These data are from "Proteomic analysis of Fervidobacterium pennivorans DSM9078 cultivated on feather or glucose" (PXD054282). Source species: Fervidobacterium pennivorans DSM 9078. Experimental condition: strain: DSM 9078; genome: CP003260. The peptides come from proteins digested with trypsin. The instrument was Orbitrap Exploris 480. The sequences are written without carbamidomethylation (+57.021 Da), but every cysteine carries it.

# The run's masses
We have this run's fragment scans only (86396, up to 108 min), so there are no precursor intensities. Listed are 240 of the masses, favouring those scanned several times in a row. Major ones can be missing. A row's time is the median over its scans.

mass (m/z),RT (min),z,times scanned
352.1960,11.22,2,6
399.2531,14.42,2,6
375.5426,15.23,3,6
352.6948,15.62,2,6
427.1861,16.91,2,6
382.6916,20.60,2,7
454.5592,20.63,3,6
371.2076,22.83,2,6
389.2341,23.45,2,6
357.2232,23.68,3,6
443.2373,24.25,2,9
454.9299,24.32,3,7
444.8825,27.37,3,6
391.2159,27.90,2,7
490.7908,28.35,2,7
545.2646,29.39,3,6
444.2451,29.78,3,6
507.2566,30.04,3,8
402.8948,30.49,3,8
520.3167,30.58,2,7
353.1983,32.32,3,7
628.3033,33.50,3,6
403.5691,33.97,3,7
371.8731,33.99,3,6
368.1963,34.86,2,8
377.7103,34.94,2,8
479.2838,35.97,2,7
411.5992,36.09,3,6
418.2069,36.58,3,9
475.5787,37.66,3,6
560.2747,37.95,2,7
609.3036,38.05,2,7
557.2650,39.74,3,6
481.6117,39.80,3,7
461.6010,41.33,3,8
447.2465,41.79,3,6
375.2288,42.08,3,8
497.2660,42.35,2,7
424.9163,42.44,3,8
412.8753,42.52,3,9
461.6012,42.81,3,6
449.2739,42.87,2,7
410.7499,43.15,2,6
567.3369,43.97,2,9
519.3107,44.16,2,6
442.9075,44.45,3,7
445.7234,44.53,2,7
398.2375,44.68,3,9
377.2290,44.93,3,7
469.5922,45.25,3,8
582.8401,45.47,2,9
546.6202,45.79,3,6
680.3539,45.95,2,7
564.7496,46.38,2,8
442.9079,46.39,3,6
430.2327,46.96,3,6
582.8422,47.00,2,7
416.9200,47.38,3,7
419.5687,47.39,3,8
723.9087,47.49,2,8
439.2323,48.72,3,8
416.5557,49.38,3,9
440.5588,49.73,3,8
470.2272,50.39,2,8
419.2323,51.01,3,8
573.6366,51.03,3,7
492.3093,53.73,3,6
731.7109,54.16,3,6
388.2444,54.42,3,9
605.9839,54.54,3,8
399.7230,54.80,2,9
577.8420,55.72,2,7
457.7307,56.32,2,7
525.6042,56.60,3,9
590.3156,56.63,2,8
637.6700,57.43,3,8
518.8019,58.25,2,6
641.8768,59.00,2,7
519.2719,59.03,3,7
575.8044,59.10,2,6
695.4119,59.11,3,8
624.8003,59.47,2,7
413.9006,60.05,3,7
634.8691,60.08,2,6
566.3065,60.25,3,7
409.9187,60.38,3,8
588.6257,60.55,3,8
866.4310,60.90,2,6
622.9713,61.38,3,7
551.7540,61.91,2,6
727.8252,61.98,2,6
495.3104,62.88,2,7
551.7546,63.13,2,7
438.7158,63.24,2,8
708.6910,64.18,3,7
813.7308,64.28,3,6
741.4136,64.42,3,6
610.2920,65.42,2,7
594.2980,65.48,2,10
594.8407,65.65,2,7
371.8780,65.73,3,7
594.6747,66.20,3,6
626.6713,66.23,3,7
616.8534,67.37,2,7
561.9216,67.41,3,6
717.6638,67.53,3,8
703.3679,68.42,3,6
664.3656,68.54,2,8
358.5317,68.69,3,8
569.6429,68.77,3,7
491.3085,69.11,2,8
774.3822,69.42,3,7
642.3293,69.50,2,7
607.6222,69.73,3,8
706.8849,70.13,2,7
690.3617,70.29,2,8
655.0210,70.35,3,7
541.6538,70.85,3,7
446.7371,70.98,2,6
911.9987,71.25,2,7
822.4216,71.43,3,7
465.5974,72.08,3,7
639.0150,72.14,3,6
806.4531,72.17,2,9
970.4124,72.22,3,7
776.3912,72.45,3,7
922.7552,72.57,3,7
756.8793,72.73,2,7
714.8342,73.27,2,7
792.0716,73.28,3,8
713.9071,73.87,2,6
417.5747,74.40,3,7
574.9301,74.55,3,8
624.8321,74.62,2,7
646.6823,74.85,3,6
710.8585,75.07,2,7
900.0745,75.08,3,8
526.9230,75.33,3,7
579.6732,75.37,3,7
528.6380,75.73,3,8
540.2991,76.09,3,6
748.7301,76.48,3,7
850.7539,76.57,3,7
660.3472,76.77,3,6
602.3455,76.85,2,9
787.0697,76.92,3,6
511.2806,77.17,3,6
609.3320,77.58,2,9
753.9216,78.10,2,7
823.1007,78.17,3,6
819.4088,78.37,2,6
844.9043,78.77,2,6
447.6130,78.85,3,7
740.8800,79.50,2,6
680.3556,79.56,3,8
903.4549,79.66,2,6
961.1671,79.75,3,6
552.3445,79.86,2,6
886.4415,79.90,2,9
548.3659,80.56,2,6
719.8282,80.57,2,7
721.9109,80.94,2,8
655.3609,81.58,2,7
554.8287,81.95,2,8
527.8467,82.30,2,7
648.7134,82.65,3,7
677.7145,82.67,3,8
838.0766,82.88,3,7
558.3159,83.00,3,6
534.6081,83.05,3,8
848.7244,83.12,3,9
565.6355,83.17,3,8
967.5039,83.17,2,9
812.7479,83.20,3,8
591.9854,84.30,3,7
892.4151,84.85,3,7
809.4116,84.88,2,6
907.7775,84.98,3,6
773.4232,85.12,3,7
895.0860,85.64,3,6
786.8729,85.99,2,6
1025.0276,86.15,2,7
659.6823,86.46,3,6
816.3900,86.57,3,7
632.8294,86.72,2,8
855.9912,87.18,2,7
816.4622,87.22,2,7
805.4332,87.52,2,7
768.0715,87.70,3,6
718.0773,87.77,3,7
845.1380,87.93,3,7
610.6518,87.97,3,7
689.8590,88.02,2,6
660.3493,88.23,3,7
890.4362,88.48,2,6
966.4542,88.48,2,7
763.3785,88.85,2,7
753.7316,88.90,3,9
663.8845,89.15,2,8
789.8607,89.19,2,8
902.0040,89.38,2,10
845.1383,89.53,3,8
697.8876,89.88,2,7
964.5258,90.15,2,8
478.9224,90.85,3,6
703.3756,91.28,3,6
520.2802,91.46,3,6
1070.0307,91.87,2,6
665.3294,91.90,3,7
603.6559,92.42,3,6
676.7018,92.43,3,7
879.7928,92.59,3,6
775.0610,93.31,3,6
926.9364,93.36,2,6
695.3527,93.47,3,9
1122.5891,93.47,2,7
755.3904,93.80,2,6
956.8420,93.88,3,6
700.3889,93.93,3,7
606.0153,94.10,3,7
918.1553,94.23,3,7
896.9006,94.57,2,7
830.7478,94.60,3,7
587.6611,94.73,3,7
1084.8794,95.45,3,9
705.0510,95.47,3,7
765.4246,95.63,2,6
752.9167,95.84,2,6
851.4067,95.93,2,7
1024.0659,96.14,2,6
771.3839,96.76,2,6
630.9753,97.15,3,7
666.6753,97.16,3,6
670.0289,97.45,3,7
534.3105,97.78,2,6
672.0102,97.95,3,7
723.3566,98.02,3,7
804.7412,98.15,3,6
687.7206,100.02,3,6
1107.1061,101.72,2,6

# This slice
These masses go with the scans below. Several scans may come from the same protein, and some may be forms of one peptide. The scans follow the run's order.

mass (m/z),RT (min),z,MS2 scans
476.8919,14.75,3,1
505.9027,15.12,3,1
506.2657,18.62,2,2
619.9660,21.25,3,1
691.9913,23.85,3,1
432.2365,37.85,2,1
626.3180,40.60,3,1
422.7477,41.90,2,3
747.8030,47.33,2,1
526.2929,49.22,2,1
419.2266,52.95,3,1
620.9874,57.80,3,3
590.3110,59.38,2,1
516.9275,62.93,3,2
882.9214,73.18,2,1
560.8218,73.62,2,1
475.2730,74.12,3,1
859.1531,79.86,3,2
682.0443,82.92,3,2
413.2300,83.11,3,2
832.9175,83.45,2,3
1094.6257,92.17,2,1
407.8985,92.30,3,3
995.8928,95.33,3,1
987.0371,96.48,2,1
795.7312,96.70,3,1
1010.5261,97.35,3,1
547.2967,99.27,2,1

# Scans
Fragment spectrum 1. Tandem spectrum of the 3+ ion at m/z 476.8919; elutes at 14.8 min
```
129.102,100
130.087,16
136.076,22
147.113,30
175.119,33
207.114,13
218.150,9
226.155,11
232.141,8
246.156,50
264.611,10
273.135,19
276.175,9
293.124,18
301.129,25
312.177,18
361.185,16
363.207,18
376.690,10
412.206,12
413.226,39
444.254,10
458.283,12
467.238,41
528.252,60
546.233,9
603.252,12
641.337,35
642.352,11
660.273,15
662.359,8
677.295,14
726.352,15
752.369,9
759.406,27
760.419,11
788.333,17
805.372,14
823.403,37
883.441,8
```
Likeliest peptide: HYSGTGGQLDTHR, 99%
Source protein: Acetyl-CoA hydrolase (Ferpe_0634, H9UB70)
Fragment annotation: Imm-Y (136.076) | y_1 (175.119) | y_3(2+) (207.114) | b_5-H2O(2+) (264.611) | a_2 (273.135) | b_6-H2O(2+) (293.124) | b_2 (301.129) | y_2 (312.177) | y_6-NH3(2+) (376.690) | y_3 (413.226) | y_4 (528.252) | b_5 (546.233) | b_6 (603.252) | y_5 (641.337) | b_7 (660.273) | y_6-NH3 (752.369) | b_8 (788.333) | y_8 (883.441)

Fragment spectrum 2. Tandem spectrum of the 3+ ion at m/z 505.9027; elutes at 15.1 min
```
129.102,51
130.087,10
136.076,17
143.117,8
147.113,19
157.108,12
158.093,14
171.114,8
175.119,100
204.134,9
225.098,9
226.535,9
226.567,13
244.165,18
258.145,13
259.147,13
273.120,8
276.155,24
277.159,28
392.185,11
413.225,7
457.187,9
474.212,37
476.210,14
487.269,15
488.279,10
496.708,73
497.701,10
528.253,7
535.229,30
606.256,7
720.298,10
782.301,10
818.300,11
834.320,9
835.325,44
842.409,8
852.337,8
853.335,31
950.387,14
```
Against scan 1, this peptide measures about 87.03 Da heavier. The peaks in common include that scan's y_1, y_3 and y_4.
Likeliest peptide: SHYSGTGGQLDTHR, 75% / another sequence or form, 25%
Source protein: Acetyl-CoA hydrolase (Ferpe_0634, H9UB70), if the peptide is right
Fragment annotation: Imm-Y (136.076) | y_1-H2O (157.108) | y_1-NH3 (158.093) | y_1 (175.119) | b_2 (225.098) | int GTGG (273.120) | y_3 (413.225) | b_4-H2O (457.187) | y_4 (528.253)

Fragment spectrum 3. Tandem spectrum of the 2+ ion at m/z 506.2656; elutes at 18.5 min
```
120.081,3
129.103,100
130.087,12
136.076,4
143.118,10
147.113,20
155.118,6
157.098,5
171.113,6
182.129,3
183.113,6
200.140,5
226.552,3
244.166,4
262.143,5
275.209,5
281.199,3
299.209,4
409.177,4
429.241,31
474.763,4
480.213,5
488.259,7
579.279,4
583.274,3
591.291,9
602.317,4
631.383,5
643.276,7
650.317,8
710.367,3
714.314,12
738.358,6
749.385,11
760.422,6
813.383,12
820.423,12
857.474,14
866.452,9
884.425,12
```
Likeliest peptide: no reliable match

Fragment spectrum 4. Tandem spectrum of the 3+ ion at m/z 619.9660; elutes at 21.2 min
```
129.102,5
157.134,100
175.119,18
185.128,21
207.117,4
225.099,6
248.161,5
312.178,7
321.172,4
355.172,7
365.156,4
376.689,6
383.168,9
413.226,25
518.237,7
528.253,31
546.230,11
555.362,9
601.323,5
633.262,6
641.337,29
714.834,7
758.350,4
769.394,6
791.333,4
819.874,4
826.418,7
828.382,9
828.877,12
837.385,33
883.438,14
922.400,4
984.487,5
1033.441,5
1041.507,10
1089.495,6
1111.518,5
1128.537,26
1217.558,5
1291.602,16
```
Against scan 1, this peptide measures about 429.22 Da heavier. Recurring here: that scan's y_1, y_2, y_3, y_3(2+), y_4, y_5 and y_8. Moved by the same mass: that scan's b_7 to 1089.495 (b_12 here), b_8 to 1217.558 (b_13 here).
Likeliest peptide: AIGTSHYSGTGGQLDTHR, 99%
Source protein: Acetyl-CoA hydrolase (Ferpe_0634, H9UB70)
Fragment annotation: a_2 (157.134) | y_1 (175.119) | b_2 (185.128) | y_3(2+) (207.117) | int SH (225.099) | y_2 (312.178) | y_5(2+) (321.172) | y_6-NH3(2+) (376.689) | int GTSH (383.168) | y_3 (413.226) | y_4 (528.253) | y_5 (641.337) | y_13(2+) (714.834) | y_14(2+) (758.350) | y_6 (769.394) | y_7 (826.418) | y_16-H2O(2+) (828.382) | y_16-NH3(2+) (828.877) | y_16(2+) (837.385) | y_8 (883.438) | y_9 (984.487) | y_10 (1041.507) | b_12 (1089.495) | y_11-NH3 (1111.518) | y_11 (1128.537) | b_13 (1217.558) | y_12 (1291.602)

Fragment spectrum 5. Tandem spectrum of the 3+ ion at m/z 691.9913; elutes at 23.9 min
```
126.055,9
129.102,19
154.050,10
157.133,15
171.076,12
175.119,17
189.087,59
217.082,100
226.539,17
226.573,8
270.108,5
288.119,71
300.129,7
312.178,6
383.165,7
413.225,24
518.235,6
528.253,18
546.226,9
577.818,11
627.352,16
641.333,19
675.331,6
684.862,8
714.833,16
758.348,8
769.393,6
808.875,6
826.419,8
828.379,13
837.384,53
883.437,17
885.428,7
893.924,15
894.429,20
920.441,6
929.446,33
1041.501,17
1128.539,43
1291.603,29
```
Compared with scan 4, this peptide measures about 216.08 Da heavier. The peaks in common include that scan's y_7, y_8, y_10, y_11, y_12, y_13(2+), y_14(2+) and y_16(2+).
Likeliest peptide: SEAIGTSHYSGTGGQLDTHR, 99%
Source protein: Acetyl-CoA hydrolase (Ferpe_0634, H9UB70)
Fragment annotation: y_1 (175.119) | a_2 (189.087) | b_2 (217.082) | b_3-H2O (270.108) | b_3 (288.119) | y_2 (312.178) | int GTSH (383.165) | y_3 (413.225) | y_4 (528.253) | y_5 (641.333) | y_13(2+) (714.833) | y_14(2+) (758.348) | y_6 (769.393) | y_15(2+) (808.875) | y_7 (826.419) | y_16-H2O(2+) (828.379) | y_16(2+) (837.384) | y_8 (883.437) | y_17(2+) (893.924) | y_17(2+) isotope (894.429) | y_18-H2O(2+) (920.441) | y_18(2+) (929.446) | y_10 (1041.501) | y_11 (1128.539) | y_12 (1291.603)

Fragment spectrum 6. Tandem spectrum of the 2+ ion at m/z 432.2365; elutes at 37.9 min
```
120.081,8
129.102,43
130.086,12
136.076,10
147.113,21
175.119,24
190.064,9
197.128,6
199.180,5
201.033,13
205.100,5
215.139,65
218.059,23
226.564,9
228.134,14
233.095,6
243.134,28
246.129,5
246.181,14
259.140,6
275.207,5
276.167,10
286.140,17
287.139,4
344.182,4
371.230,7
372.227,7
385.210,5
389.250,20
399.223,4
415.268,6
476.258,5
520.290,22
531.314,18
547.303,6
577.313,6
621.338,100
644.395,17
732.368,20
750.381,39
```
Likeliest peptide: LETMLTR, 99%
Source protein: Bacterial trigger factor protein (TF) C-terminus (Ferpe_2037, H9UEZ1)
Fragment annotation: y_1 (175.119) | int TM-CO (205.100) | a_2 (215.139) | int TM (233.095) | b_2 (243.134) | y_2-NH3 (259.140) | y_2 (276.167) | b_3 (344.182) | y_3-NH3 (372.227) | y_3 (389.250) | y_4 (520.290) | y_5 (621.338) | y_6-H2O (732.368) | y_6 (750.381)

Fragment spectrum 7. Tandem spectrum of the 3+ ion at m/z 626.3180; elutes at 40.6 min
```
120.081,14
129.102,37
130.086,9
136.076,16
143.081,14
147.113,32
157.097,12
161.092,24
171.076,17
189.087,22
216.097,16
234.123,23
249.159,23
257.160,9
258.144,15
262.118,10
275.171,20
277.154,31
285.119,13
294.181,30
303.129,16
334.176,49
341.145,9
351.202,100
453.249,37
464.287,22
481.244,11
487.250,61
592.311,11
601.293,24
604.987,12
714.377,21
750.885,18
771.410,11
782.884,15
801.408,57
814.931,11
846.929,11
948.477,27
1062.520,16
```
Likeliest peptide: SPKEEAAERLETM(+15.99)LTR, 60% / DIQYVLEDVPGKENEK isolated at M+1, 15% / another sequence or form, 25%
Source protein: Bacterial trigger factor protein (TF) C-terminus (Ferpe_2037, H9UEZ1), if the peptide is right
Fragment annotation for the first candidate: b_3(2+) (157.097) | prec-CH4SO(3+) (604.987) | y_13-CH4SO(2+) (750.885) | y_13(2+) (782.884) | b_14(2+) (801.408) | y_14-CH4SO(2+) (814.931) | y_14(2+) (846.929)
Probable co-eluting peptide: STNFSLNPDQK [z=2] - y_1 (147.113) | b_2 (189.087) | y_2 (275.171) | b_3 (303.129) | y_4 (487.250) | y_5 (601.293) | y_6 (714.377) | y_8 (948.477) | y_9 (1062.520)

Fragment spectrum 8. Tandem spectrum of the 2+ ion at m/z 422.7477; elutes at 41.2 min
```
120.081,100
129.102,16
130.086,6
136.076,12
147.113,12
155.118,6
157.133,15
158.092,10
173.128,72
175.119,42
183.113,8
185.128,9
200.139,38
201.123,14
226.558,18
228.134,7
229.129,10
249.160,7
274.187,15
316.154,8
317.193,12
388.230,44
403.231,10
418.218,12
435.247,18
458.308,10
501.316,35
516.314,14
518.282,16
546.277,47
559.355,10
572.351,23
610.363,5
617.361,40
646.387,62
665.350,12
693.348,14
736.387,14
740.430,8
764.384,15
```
Likeliest peptide: NLTIEVR, 99%
Source protein: DNA mismatch repair protein MutS (mutS, H9UDG6)
Fragment annotation: y_1-NH3 (158.092) | y_1 (175.119) | a_2 (200.139) | b_2 (228.134) | y_2 (274.187) | y_3 (403.231) | y_4 (516.314) | y_5 (617.361)

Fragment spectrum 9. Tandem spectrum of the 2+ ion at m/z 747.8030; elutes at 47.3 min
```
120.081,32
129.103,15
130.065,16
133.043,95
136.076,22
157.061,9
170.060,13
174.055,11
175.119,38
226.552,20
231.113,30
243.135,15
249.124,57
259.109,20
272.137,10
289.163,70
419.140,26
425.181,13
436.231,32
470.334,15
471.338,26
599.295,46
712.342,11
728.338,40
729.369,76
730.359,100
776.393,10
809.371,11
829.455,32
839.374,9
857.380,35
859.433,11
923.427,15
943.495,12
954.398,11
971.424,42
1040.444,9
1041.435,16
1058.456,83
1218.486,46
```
Likeliest peptide: EFCSNEEYFNR, 99%
Source protein: Acetyl-CoA hydrolase (Ferpe_0634, H9UB70)
Fragment annotation: Imm-F (120.081) | Imm-C(cam) (133.043) | Imm-Y (136.076) | y_1 (175.119) | a_2 (249.124) | b_2-H2O (259.109) | y_2-NH3 (272.137) | y_2 (289.163) | b_3-H2O (419.140) | int YFN (425.181) | y_3 (436.231) | y_4 (599.295) | y_5 (728.338) | y_6-H2O (839.374) | y_6 (857.380) | y_7-NH3 (954.398) | y_7 (971.424) | y_8-H2O (1040.444) | y_8-NH3 (1041.435) | y_8 (1058.456) | y_9 (1218.486)

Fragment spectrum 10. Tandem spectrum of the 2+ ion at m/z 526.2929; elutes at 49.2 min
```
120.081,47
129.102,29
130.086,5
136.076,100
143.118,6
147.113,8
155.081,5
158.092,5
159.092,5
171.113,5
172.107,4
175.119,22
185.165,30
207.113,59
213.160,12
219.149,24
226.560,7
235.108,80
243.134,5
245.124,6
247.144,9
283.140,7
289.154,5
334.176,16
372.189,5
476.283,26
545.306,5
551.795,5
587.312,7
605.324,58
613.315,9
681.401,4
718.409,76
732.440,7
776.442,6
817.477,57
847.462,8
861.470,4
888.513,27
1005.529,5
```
Likeliest peptide: YAVIETISR, 99%
Source protein: Bacterial trigger factor protein (TF) C-terminus (Ferpe_2037, H9UEZ1)
Fragment annotation: Imm-Y (136.076) | int AV-CO (143.118) | y_1-NH3 (158.092) | int AV (171.113) | y_1 (175.119) | int VI-CO (185.165) | a_2 (207.113) | int VI (213.160) | b_2 (235.108) | int IE (243.134) | y_2-NH3 (245.124) | b_3 (334.176) | y_4 (476.283) | y_5-H2O (587.312) | y_5 (605.324) | y_6 (718.409) | y_7 (817.477) | y_8 (888.513)

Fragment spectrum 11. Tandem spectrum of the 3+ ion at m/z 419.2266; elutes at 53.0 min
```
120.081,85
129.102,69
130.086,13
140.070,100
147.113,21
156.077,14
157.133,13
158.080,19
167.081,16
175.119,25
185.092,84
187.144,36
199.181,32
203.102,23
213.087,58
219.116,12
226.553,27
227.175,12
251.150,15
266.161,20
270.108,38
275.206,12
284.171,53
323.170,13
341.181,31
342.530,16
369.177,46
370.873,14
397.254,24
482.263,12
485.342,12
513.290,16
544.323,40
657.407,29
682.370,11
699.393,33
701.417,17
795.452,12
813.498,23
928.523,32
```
Likeliest peptide: ETPDGVIFLHK, 99%
Source protein: DNA mismatch repair protein MutS (mutS, H9UDG6)
Fragment annotation: Imm-F (120.081) | y_1-H2O (129.102) | y_1-NH3 (130.086) | y_1 (147.113) | a_2 (203.102) | b_2-H2O (213.087) | y_2-H2O (266.161) | int PDG (270.108) | y_2 (284.171) | y_9(3+) (342.530) | int PDGV (369.177) | y_3 (397.254) | int PDGVI (482.263) | y_9(2+) (513.290) | y_4 (544.323) | y_5 (657.407) | y_7 (813.498) | y_8 (928.523)

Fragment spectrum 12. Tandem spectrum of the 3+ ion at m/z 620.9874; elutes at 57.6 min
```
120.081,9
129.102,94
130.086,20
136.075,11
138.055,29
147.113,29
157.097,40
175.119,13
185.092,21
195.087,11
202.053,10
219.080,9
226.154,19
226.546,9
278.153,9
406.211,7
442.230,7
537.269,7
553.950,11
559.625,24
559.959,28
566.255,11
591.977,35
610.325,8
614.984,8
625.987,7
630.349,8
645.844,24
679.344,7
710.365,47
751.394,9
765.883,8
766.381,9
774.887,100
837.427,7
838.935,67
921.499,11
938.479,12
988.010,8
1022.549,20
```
Likeliest peptide: SPKEEAAERLETMLTR, 90%
Source protein: Bacterial trigger factor protein (TF) C-terminus (Ferpe_2037, H9UEZ1)
Fragment annotation: b_3(2+) (157.097) | y_1 (175.119) | b_2 (185.092) | int PK (226.154) | b_4 (442.230) | y_14(3+) (559.625) | y_14(3+) isotope (559.959) | y_15(3+) (591.977) | y_10(2+) (610.325) | prec-H2O(3+) (614.984) | y_11(2+) (645.844) | y_12(2+) (710.365) | y_13-H2O(2+) (765.883) | y_13-NH3(2+) (766.381) | y_13(2+) (774.887) | y_14(2+) (838.935)

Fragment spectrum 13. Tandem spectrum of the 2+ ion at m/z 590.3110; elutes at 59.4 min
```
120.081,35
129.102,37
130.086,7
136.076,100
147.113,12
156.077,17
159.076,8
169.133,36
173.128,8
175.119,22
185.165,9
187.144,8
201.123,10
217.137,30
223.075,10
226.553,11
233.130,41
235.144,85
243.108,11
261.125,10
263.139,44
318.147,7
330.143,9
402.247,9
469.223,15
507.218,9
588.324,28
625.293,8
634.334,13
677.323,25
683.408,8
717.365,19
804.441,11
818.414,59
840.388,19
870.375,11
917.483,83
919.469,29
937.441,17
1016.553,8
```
Likeliest peptide: YVVTEWGAVR, 99%
Source protein: Acetyl-CoA hydrolase (Ferpe_0634, H9UB70)
Fragment annotation: Imm-Y (136.076) | int VT-CO (173.128) | y_1 (175.119) | int VT (201.123) | a_2 (235.144) | b_2 (263.139) | y_4 (402.247) | y_5 (588.324) | y_6 (717.365) | y_7 (818.414) | y_8 (917.483) | y_9 (1016.553)

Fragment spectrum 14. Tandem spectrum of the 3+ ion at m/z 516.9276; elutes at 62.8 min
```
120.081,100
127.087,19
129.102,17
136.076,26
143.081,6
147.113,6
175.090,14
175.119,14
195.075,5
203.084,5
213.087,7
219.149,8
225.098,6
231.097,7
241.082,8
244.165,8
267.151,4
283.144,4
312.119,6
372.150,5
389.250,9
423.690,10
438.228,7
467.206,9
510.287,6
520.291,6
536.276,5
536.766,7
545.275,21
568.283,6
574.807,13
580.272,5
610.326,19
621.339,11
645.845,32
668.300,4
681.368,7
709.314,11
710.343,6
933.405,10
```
Against scan 12, the neutral mass is about 312.18 Da lighter. The peaks in common include scan 12's y_1, y_10(2+) and y_11(2+).
Likeliest peptide: EEAAERLETMLTR, 99%
Source protein: Bacterial trigger factor protein (TF) C-terminus (Ferpe_2037, H9UEZ1)
Fragment annotation: y_1 (175.119) | a_2 (231.097) | b_2-H2O (241.082) | b_3-H2O (312.119) | y_3 (389.250) | y_8(2+) (510.287) | y_4 (520.291) | y_9(2+) (574.807) | y_10(2+) (610.326) | y_5 (621.339) | y_11(2+) (645.845) | b_6-H2O (668.300)

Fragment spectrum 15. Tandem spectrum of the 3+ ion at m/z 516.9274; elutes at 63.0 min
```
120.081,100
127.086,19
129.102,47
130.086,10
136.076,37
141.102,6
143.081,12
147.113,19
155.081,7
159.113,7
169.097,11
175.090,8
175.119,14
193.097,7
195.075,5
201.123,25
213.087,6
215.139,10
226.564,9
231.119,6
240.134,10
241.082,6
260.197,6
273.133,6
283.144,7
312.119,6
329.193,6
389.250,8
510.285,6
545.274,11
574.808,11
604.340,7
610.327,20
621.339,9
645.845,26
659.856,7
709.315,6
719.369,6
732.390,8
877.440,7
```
Same precursor as scan 14 and at about the same time. Recurring here: that scan's y_1, y_3, y_5, y_8(2+), y_9(2+), y_10(2+) and y_11(2+).
Likeliest peptide: EEAAERLETMLTR, 99%
Source protein: Bacterial trigger factor protein (TF) C-terminus (Ferpe_2037, H9UEZ1)
Fragment annotation: y_1 (175.119) | b_2-H2O (241.082) | b_3-H2O (312.119) | y_3 (389.250) | y_8(2+) (510.285) | y_9(2+) (574.808) | y_10(2+) (610.327) | y_5 (621.339) | y_11(2+) (645.845)

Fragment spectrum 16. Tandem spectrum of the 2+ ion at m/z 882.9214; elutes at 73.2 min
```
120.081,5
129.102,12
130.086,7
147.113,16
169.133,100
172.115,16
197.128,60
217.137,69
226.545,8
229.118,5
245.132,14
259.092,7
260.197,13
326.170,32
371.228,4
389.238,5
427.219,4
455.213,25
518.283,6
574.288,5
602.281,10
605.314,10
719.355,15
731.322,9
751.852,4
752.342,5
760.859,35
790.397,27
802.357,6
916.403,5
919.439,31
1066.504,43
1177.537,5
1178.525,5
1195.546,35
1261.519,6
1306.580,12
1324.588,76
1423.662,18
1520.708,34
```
Likeliest peptide: MIPVEEFEANSEEIK, 99%
Source protein: Bacterial trigger factor protein (TF) C-terminus (Ferpe_2037, H9UEZ1)
Fragment annotation: Imm-F (120.081) | y_1-H2O (129.102) | y_1-NH3 (130.086) | y_1 (147.113) | int PV-CO (169.133) | int PV (197.128) | a_2 (217.137) | int VE (229.118) | b_2 (245.132) | int EE (259.092) | y_2 (260.197) | int PVE (326.170) | y_3-H2O (371.228) | y_3 (389.238) | int PVEE (455.213) | y_4 (518.283) | int PVEEF (602.281) | y_5 (605.314) | y_6 (719.355) | int PVEEFE (731.322) | y_13-H2O(2+) (751.852) | y_13-NH3(2+) (752.342) | y_13(2+) (760.859) | y_7 (790.397) | y_8 (919.439) | y_9 (1066.504) | y_10-H2O (1177.537) | y_10-NH3 (1178.525) | y_10 (1195.546) | y_11-H2O (1306.580) | y_11 (1324.588) | y_12 (1423.662) | y_13 (1520.708)

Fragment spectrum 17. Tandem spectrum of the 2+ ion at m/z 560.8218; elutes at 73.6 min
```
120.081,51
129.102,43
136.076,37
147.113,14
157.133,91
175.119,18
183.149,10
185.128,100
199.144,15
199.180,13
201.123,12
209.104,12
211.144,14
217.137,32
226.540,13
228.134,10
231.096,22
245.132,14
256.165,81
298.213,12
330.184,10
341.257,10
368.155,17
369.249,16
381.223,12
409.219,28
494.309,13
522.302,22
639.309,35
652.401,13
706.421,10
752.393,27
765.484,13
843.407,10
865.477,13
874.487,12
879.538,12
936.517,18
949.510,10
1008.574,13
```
Likeliest peptide: ALALISIAHPD, 99%
Source protein: Acetyl-CoA hydrolase (Ferpe_0634, H9UB70)
Fragment annotation: a_2 (157.133) | b_2 (185.128) | int IS (201.123) | int AH (209.104) | y_2 (231.096) | b_3 (256.165) | int LAL (298.213) | a_4 (341.257) | y_3 (368.155) | b_4 (369.249) | int SIAH (409.219) | y_6 (639.309) | y_7 (752.393) | y_8 (865.477) | y_9 (936.517)

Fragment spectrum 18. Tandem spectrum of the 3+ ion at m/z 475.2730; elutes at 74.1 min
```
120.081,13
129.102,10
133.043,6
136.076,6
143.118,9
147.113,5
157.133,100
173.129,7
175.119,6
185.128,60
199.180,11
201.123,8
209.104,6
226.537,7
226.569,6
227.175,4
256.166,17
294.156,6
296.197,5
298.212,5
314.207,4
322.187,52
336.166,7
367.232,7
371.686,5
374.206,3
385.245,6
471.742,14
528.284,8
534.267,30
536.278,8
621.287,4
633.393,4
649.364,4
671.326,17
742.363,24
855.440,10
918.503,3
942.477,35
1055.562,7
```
Compared with scan 17, the neutral mass is about 303.17 Da heavier. Recurring here: scan 17's b_2 and b_3. Shifted by that mass: that scan's y_2 to 534.267 (y_4 here), y_3 to 671.326 (y_5 here), y_6 to 942.477 (y_8 here), y_7 to 1055.562 (y_9 here).
Likeliest peptide: ALALISIAHPDFR, 99%
Source protein: Acetyl-CoA hydrolase (Ferpe_0634, H9UB70)
Fragment annotation: Imm-F (120.081) | a_2 (157.133) | int IS-CO (173.129) | y_1 (175.119) | b_2 (185.128) | int LI-CO (199.180) | int IS (201.123) | int AH (209.104) | int LI (227.175) | b_3 (256.166) | int LIS-H2O (296.197) | int LAL (298.212) | int LIS (314.207) | y_2 (322.187) | y_5(2+) (336.166) | y_6(2+) (371.686) | int ALIS (385.245) | y_8(2+) (471.742) | y_9(2+) (528.284) | y_4 (534.267) | y_5 (671.326) | y_6 (742.363) | y_7 (855.440) | y_8 (942.477) | y_9 (1055.562)

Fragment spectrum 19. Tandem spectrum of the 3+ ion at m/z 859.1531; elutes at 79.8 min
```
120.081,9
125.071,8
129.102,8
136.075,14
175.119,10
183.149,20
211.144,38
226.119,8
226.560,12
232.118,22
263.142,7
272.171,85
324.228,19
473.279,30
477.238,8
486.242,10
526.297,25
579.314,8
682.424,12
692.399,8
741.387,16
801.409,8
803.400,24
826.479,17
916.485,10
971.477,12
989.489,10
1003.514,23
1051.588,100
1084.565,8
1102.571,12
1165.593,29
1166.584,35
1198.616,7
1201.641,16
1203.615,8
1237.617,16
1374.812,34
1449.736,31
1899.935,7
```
Likeliest peptide: STAKEGQVSTIVPLLPQGSPITVPR, 90%
Source protein: Acetyl-CoA hydrolase (Ferpe_0634, H9UB70)
Fragment annotation: y_1 (175.119) | int PL-CO (183.149) | int PL (211.144) | int PQ (226.119) | y_2 (272.171) | int PLL (324.228) | b_10-H2O(2+) (486.242) | y_10(2+) (526.297) | y_6 (682.424) | b_8 (801.409) | y_8 (826.479) | b_10-H2O (971.477) | b_10 (989.489) | y_10 (1051.588) | b_11-H2O (1084.565) | b_11 (1102.571) | b_12 (1201.641) | y_13 (1374.812)
Probable co-eluting peptide: FGLYAYSIGGNELASR [z=2] - y_8 (803.400) | y_9 (916.485) | y_10 (1003.514) | y_11 (1166.584) | y_12 (1237.617)

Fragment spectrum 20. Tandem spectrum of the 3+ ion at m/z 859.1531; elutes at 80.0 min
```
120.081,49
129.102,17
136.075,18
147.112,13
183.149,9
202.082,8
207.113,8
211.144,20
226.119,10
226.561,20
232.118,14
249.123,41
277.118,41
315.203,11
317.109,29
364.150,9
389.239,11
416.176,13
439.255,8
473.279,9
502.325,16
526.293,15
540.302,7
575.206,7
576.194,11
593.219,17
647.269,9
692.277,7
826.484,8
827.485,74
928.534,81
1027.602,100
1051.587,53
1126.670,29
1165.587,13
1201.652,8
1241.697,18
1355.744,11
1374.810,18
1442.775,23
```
Same precursor as scan 19 and at about the same time. Recurring here: scan 19's b_12, y_8, y_10, y_10(2+) and y_13.
Likeliest peptide: STAKEGQVSTIVPLLPQGSPITVPR, 60% / another sequence or form, 40%
Source protein: Acetyl-CoA hydrolase (Ferpe_0634, H9UB70), if the peptide is right
Fragment annotation: y_10(2+) (526.293) | y_8 (826.484) | y_10 (1051.587) | b_12 (1201.652) | y_13 (1374.810)
Probable co-eluting peptide: FESNDVVTPEVLLEK [z=2] - y_1 (147.112) | b_2 (277.118) | b_3 (364.150) | y_3 (389.239) | y_4 (502.325) | b_5 (593.219) | y_7 (827.485) | y_8 (928.534) | y_9 (1027.602) | y_10 (1126.670) | y_11 (1241.697) | y_12 (1355.744) | y_13 (1442.775)

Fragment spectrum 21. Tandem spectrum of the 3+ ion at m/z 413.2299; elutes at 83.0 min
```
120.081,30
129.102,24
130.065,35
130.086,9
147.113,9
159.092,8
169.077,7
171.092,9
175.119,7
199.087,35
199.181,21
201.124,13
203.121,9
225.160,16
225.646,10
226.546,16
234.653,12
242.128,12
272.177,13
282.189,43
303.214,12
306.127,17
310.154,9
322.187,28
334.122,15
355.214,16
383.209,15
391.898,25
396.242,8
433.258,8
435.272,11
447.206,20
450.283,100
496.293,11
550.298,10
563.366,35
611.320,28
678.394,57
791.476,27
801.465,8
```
Likeliest peptide: M(+15.99)WIIDIFRK, 99%
Source protein: Bacterial trigger factor protein (TF) C-terminus (Ferpe_2037, H9UEZ1)
Fragment annotation: Imm-F (120.081) | y_1-H2O (129.102) | y_1-NH3 (130.086) | y_1 (147.113) | Imm-W (159.092) | y_3(2+) (225.646) | y_4(2+) (282.189) | y_2 (303.214) | a_2 (306.127) | b_2 (334.122) | b_3-CH4SO (383.209) | prec-CH4SO(3+) (391.898) | y_6(2+) (396.242) | y_3-NH3 (433.258) | b_3 (447.206) | y_3 (450.283) | b_4-CH4SO (496.293) | y_4 (563.366) | b_5-CH4SO (611.320) | y_5 (678.394) | y_6 (791.476)

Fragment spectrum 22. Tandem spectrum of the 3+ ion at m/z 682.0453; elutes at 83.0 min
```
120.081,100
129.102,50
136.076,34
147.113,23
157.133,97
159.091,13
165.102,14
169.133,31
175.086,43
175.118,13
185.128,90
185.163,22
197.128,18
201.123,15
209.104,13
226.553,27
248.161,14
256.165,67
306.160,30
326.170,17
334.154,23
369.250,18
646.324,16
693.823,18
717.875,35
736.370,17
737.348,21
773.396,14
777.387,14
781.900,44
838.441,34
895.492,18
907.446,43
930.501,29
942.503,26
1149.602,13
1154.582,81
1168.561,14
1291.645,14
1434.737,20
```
Compared with scan 18, this peptide measures about 620.32 Da heavier. Shared peaks include that scan's b_2 and b_3. Moved by the same mass, divided by the ion's charge: that scan's y_2 to 942.503 (y_7 here), y_4 to 1154.582 (y_9 here), y_5 to 1291.645 (y_10 here), y_5(2+) to 646.324 (y_10(2+) here), y_8(2+) to 781.900 (y_13(2+) here).
Likeliest peptide: ALALISIAHPDFRDYLTK, 99%
Source protein: Acetyl-CoA hydrolase (Ferpe_0634, H9UB70)
Fragment annotation: Imm-F (120.081) | y_1-H2O (129.102) | Imm-Y (136.076) | y_1 (147.113) | a_2 (157.133) | b_2 (185.128) | int IS (201.123) | int AH (209.104) | y_2 (248.161) | b_3 (256.165) | b_4 (369.250) | y_10(2+) (646.324) | y_13(2+) (781.900) | y_14(2+) (838.441) | y_16(2+) (930.501) | y_7 (942.503) | y_9 (1154.582) | y_10 (1291.645)

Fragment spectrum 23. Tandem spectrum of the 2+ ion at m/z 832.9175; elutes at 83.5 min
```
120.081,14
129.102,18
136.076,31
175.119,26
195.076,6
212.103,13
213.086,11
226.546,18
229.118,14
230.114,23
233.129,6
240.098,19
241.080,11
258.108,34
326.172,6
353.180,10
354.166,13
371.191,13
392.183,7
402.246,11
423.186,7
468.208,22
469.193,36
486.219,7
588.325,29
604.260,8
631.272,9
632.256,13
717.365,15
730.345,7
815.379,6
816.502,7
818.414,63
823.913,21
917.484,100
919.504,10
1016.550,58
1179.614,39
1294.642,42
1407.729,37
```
Relative to scan 13, this peptide measures about 485.21 Da heavier. Shared peaks include that scan's y_1, y_4, y_5, y_6, y_7, y_8 and y_9.
Likeliest peptide: QELDYVVTEWGAVR, 99%
Source protein: Acetyl-CoA hydrolase (Ferpe_0634, H9UB70)
Fragment annotation: Imm-Y (136.076) | y_1 (175.119) | int LD (229.118) | a_2 (230.114) | b_2-H2O (240.098) | b_2-NH3 (241.080) | b_2 (258.108) | b_3-H2O (353.180) | b_3-NH3 (354.166) | b_3 (371.191) | int LDY (392.183) | y_4 (402.246) | b_4-H2O (468.208) | b_4-NH3 (469.193) | b_4 (486.219) | y_5 (588.325) | b_5-H2O (631.272) | b_5-NH3 (632.256) | y_6 (717.365) | b_6-H2O (730.345) | y_7 (818.414) | prec-H2O(2+) (823.913) | y_8 (917.484) | y_9 (1016.550) | y_10 (1179.614) | y_11 (1294.642) | y_12 (1407.729)

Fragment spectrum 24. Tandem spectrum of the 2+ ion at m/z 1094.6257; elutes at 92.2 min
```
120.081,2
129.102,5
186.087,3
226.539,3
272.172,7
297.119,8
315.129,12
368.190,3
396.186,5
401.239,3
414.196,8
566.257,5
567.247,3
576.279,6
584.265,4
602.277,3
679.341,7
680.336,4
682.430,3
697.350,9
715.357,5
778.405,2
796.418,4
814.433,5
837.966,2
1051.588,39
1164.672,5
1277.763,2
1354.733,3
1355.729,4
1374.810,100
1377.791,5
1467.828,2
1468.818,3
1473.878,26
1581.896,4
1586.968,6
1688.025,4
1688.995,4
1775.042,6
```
Against scan 19, the neutral mass is about 387.20 Da lighter. The peaks in common include that scan's y_2, y_6, y_10 and y_13. Shifted by that mass: scan 19's b_10 to 602.277 (b_6 here), b_11 to 715.357 (b_7 here), b_12 to 814.433 (b_8 here).
Likeliest peptide: EGQVSTIVPLLPQGSPITVPR, 90%
Source protein: Acetyl-CoA hydrolase (Ferpe_0634, H9UB70)
Fragment annotation: int GQ (186.087) | y_2 (272.172) | b_3-H2O (297.119) | b_3 (315.129) | b_4-H2O (396.186) | int VSTI (401.239) | b_4 (414.196) | b_6-H2O (584.265) | b_6 (602.277) | y_6 (682.430) | b_7-H2O (697.350) | b_7 (715.357) | b_8-H2O (796.418) | b_8 (814.433) | y_10 (1051.588) | y_11 (1164.672) | y_12 (1277.763) | y_13 (1374.810) | y_14 (1473.878) | y_15 (1586.968) | y_16 (1688.025) | y_17 (1775.042)

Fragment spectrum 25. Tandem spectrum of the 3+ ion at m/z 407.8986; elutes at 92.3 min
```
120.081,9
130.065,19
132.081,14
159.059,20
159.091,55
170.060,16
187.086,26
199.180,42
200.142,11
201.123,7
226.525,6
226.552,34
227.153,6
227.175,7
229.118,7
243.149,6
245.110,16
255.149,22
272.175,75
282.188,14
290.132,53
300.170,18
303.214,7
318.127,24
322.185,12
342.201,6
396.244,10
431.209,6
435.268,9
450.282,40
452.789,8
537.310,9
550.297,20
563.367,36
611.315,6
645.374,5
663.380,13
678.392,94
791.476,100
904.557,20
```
Against scan 21, this peptide measures about 15.99 Da lighter. Recurring here: that scan's y_2, y_3, y_4, y_4(2+), y_5, y_6 and y_6(2+). Moved by the same mass: scan 21's b_2 to 318.127, b_3 to 431.209.
Likeliest peptide: MWIIDIFRK, 99%
Source protein: Bacterial trigger factor protein (TF) C-terminus (Ferpe_2037, H9UEZ1)
Fragment annotation: Imm-F (120.081) | Imm-W (159.091) | int II-CO (199.180) | int ID-CO (201.123) | int II (227.175) | int ID (229.118) | int WI-CO (272.175) | y_4(2+) (282.188) | a_2 (290.132) | int WI (300.170) | y_2 (303.214) | b_2 (318.127) | int IID (342.201) | y_6(2+) (396.244) | b_3 (431.209) | y_3 (450.282) | y_7(2+) (452.789) | y_8-NH3(2+) (537.310) | y_4 (563.367) | y_5 (678.392) | y_6 (791.476) | y_7 (904.557)

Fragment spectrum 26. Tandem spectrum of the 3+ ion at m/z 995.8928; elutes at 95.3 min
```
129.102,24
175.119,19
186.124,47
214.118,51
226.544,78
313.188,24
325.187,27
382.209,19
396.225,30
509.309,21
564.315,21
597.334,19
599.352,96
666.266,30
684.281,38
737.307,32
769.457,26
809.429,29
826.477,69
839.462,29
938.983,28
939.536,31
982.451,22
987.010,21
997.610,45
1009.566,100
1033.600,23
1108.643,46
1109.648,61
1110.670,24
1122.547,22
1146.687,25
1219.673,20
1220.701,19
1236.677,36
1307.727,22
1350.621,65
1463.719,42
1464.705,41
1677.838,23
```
Likeliest peptide: KIAEHIVELIEDGSTIQLGIGGIPNAVAK, 60% / another sequence or form, 40%
Source protein: Acetyl-CoA hydrolase (Ferpe_0634, H9UB70), if the peptide is right
Fragment annotation: y_1-H2O (129.102) | int IPN (325.187) | int GIPN (382.209) | int IPNA (396.225) | y_6 (599.352) | y_8 (769.457) | b_15-H2O(2+) (809.429) | y_9 (826.477) | b_9 (1033.600) | b_10 (1146.687) | y_13-NH3 (1220.701)
Probable co-eluting peptide: NVVTLLNNSENLDLFER [z=2] - y_1 (175.119) | b_2 (214.118) | b_3 (313.188) | y_4 (564.315) | y_9 (1122.547) | y_11 (1350.621) | y_12 (1463.719) | y_14 (1677.838)

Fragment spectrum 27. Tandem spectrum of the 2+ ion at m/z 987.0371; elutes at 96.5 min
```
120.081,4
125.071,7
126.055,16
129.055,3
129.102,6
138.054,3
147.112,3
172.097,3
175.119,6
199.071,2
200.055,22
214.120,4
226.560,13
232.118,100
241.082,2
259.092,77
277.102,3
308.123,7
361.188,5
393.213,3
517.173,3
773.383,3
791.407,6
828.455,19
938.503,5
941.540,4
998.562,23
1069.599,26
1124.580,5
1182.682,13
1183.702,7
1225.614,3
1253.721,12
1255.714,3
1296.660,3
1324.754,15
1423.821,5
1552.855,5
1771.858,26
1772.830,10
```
Likeliest peptide: SYGIEVAAIAGLPQSIVER, 99%
Source protein: DNA mismatch repair protein MutS (mutS, H9UDG6)
Fragment annotation: y_1 (175.119) | b_3 (308.123) | b_8-H2O (773.383) | y_7 (828.455) | y_8 (941.540) | y_9 (998.562) | y_10 (1069.599) | y_11 (1182.682) | y_12 (1253.721) | y_13 (1324.754) | y_14 (1423.821) | y_15 (1552.855)

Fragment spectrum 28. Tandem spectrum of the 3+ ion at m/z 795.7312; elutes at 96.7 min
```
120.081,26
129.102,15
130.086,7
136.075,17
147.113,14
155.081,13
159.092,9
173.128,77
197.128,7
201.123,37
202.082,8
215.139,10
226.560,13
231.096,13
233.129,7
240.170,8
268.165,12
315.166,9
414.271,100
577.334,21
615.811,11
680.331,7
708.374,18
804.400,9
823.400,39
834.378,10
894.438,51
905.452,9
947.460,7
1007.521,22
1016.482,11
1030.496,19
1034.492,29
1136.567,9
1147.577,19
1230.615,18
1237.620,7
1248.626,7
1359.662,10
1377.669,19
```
Likeliest peptide: TVFATHFTELTELADMYPGIK isolated at M+1, 99%
Source protein: DNA mismatch repair protein MutS (mutS, H9UDG6)
Fragment annotation: Imm-F (120.081) | y_1-H2O (129.102) | y_1-NH3 (130.086) | Imm-Y (136.075) | y_1 (147.113) | int PG (155.081) | a_2 (173.128) | int LT-H2O (197.128) | b_2 (201.123) | int LT (215.139) | int TE (231.096) | int PGI (268.165) | y_4 (414.271) | y_5 (577.334) | b_11-H2O(2+) (615.811) | b_12-H2O(2+) (680.331) | y_6 (708.374) | b_7 (804.400) | y_7 (823.400) | y_8 (894.438) | b_8 (905.452) | y_9 (1007.521) | b_9-H2O (1016.482) | b_9 (1034.492) | y_10 (1136.567) | b_10 (1147.577) | b_11-H2O (1230.615) | y_11 (1237.620) | b_11 (1248.626) | b_12-H2O (1359.662) | b_12 (1377.669)

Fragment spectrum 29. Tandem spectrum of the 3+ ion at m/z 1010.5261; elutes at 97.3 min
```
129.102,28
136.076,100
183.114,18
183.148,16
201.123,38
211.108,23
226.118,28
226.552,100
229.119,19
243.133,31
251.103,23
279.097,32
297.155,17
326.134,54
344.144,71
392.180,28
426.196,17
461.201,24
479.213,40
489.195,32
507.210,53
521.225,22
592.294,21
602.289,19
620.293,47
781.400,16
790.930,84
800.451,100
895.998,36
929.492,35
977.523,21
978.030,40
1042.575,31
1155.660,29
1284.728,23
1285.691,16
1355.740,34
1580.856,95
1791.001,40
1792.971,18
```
Likeliest peptide: EVDYIIEVDYPLPQAELLEPAEVEKK, 99%
Source protein: Acetyl-CoA hydrolase (Ferpe_0634, H9UB70)
Fragment annotation: y_1-H2O (129.102) | Imm-Y (136.076) | a_2 (201.123) | b_2-H2O (211.108) | int PQ (226.118) | b_2 (229.119) | int IE (243.133) | int DY-CO (251.103) | int DY (279.097) | int PQA (297.155) | b_3-H2O (326.134) | b_3 (344.144) | int DYI (392.180) | int PQAE (426.196) | a_4 (479.213) | b_4-H2O (489.195) | b_4 (507.210) | a_5 (592.294) | b_5 (620.293) | y_14(2+) (790.930) | y_7 (800.451) | y_16(2+) (895.998) | y_8 (929.492) | y_17(2+) (977.523) | y_17(2+) isotope (978.030) | y_9 (1042.575) | y_10 (1155.660) | y_12 (1355.740) | y_14 (1580.856) | y_16 (1791.001)

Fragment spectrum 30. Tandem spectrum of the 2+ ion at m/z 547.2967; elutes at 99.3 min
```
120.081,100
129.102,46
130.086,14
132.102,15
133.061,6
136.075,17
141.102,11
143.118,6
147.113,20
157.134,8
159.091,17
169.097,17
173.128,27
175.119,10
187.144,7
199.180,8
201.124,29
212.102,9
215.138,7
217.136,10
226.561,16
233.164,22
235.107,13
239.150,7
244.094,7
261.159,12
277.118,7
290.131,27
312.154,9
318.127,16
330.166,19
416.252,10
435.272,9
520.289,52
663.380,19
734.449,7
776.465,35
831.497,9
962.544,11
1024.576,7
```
Compared with scan 25, the neutral mass is about 128.10 Da lighter. Shared peaks include scan 25's b_2. Shifted by that mass: that scan's y_2 to 175.119 (y_1 here), y_4 to 435.272 (y_3 here), y_6 to 663.380 (y_5 here), y_7 to 776.465 (y_6 here).
Likeliest peptide: MWIIDIFR, 99%
Source protein: Bacterial trigger factor protein (TF) C-terminus (Ferpe_2037, H9UEZ1)
Fragment annotation: Imm-F (120.081) | Imm-W (159.091) | y_1 (175.119) | a_2 (290.131) | b_2 (318.127) | y_3 (435.272) | y_5 (663.380) | y_6 (776.465) | y_7 (962.544)

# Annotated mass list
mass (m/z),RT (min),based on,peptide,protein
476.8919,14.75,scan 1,HYSGTGGQLDTHR,Acetyl-CoA hydrolase (H9UB70)
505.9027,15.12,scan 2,SHYSGTGGQLDTHR (uncertain),"Acetyl-CoA hydrolase (H9UB70), if the peptide is right"
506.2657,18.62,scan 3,unlabelled,-
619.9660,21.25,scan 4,AIGTSHYSGTGGQLDTHR,Acetyl-CoA hydrolase (H9UB70)
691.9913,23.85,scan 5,SEAIGTSHYSGTGGQLDTHR,Acetyl-CoA hydrolase (H9UB70)
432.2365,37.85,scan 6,LETMLTR,Bacterial trigger factor protein (TF) C-terminus (H9UEZ1)
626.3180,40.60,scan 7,SPKEEAAERLETM(+15.99)LTR (uncertain),"Bacterial trigger factor protein (TF) C-terminus (H9UEZ1), if the peptide is right"
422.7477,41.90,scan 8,NLTIEVR,mutS
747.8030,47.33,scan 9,EFCSNEEYFNR,Acetyl-CoA hydrolase (H9UB70)
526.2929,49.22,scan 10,YAVIETISR,Bacterial trigger factor protein (TF) C-terminus (H9UEZ1)
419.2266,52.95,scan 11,ETPDGVIFLHK,mutS
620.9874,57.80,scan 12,SPKEEAAERLETMLTR,Bacterial trigger factor protein (TF) C-terminus (H9UEZ1)
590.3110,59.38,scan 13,YVVTEWGAVR,Acetyl-CoA hydrolase (H9UB70)
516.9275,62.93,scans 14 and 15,EEAAERLETMLTR,Bacterial trigger factor protein (TF) C-terminus (H9UEZ1)
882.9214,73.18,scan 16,MIPVEEFEANSEEIK,Bacterial trigger factor protein (TF) C-terminus (H9UEZ1)
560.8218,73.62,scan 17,ALALISIAHPD,Acetyl-CoA hydrolase (H9UB70)
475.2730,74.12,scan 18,ALALISIAHPDFR,Acetyl-CoA hydrolase (H9UB70)
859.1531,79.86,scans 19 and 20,STAKEGQVSTIVPLLPQGSPITVPR,Acetyl-CoA hydrolase (H9UB70)
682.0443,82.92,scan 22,ALALISIAHPDFRDYLTK,Acetyl-CoA hydrolase (H9UB70)
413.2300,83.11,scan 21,M(+15.99)WIIDIFRK,Bacterial trigger factor protein (TF) C-terminus (H9UEZ1)
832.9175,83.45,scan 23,QELDYVVTEWGAVR,Acetyl-CoA hydrolase (H9UB70)
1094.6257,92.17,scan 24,EGQVSTIVPLLPQGSPITVPR,Acetyl-CoA hydrolase (H9UB70)
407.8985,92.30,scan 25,MWIIDIFRK,Bacterial trigger factor protein (TF) C-terminus (H9UEZ1)
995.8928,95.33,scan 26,KIAEHIVELIEDGSTIQLGIGGIPNAVAK (uncertain),"Acetyl-CoA hydrolase (H9UB70), if the peptide is right"
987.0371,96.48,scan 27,SYGIEVAAIAGLPQSIVER,mutS
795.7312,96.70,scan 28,TVFATHFTELTELADMYPGIK isolated at M+1,mutS
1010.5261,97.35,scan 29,EVDYIIEVDYPLPQAELLEPAEVEKK,Acetyl-CoA hydrolase (H9UB70)
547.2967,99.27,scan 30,MWIIDIFR,Bacterial trigger factor protein (TF) C-terminus (H9UEZ1)

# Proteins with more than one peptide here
- Scans 1, 4, 5, 9, 13, 17, 18, 19, 22, 23, 24 and 29: 12 peptides of Acetyl-CoA hydrolase (Ferpe_0634, H9UB70). These scans cover residues 63-73, 168-193, 319-338, 354-392 and 402-419 of its 427 residues. Scans 2, 20 and 26 may belong here too.
- Scans 6, 10, 12, 14, 15, 16, 21, 25 and 30: 7 peptides of Bacterial trigger factor protein (TF) C-terminus (Ferpe_2037, H9UEZ1). These scans cover residues 1-9, 17-32 and 39-62 of its 91 residues. Scan 7 may belong here too.
- Scans 8, 11, 27 and 28: 4 peptides of DNA mismatch repair protein MutS (mutS, H9UDG6). These scans cover residues 720-758 and 767-785 of its 829 residues.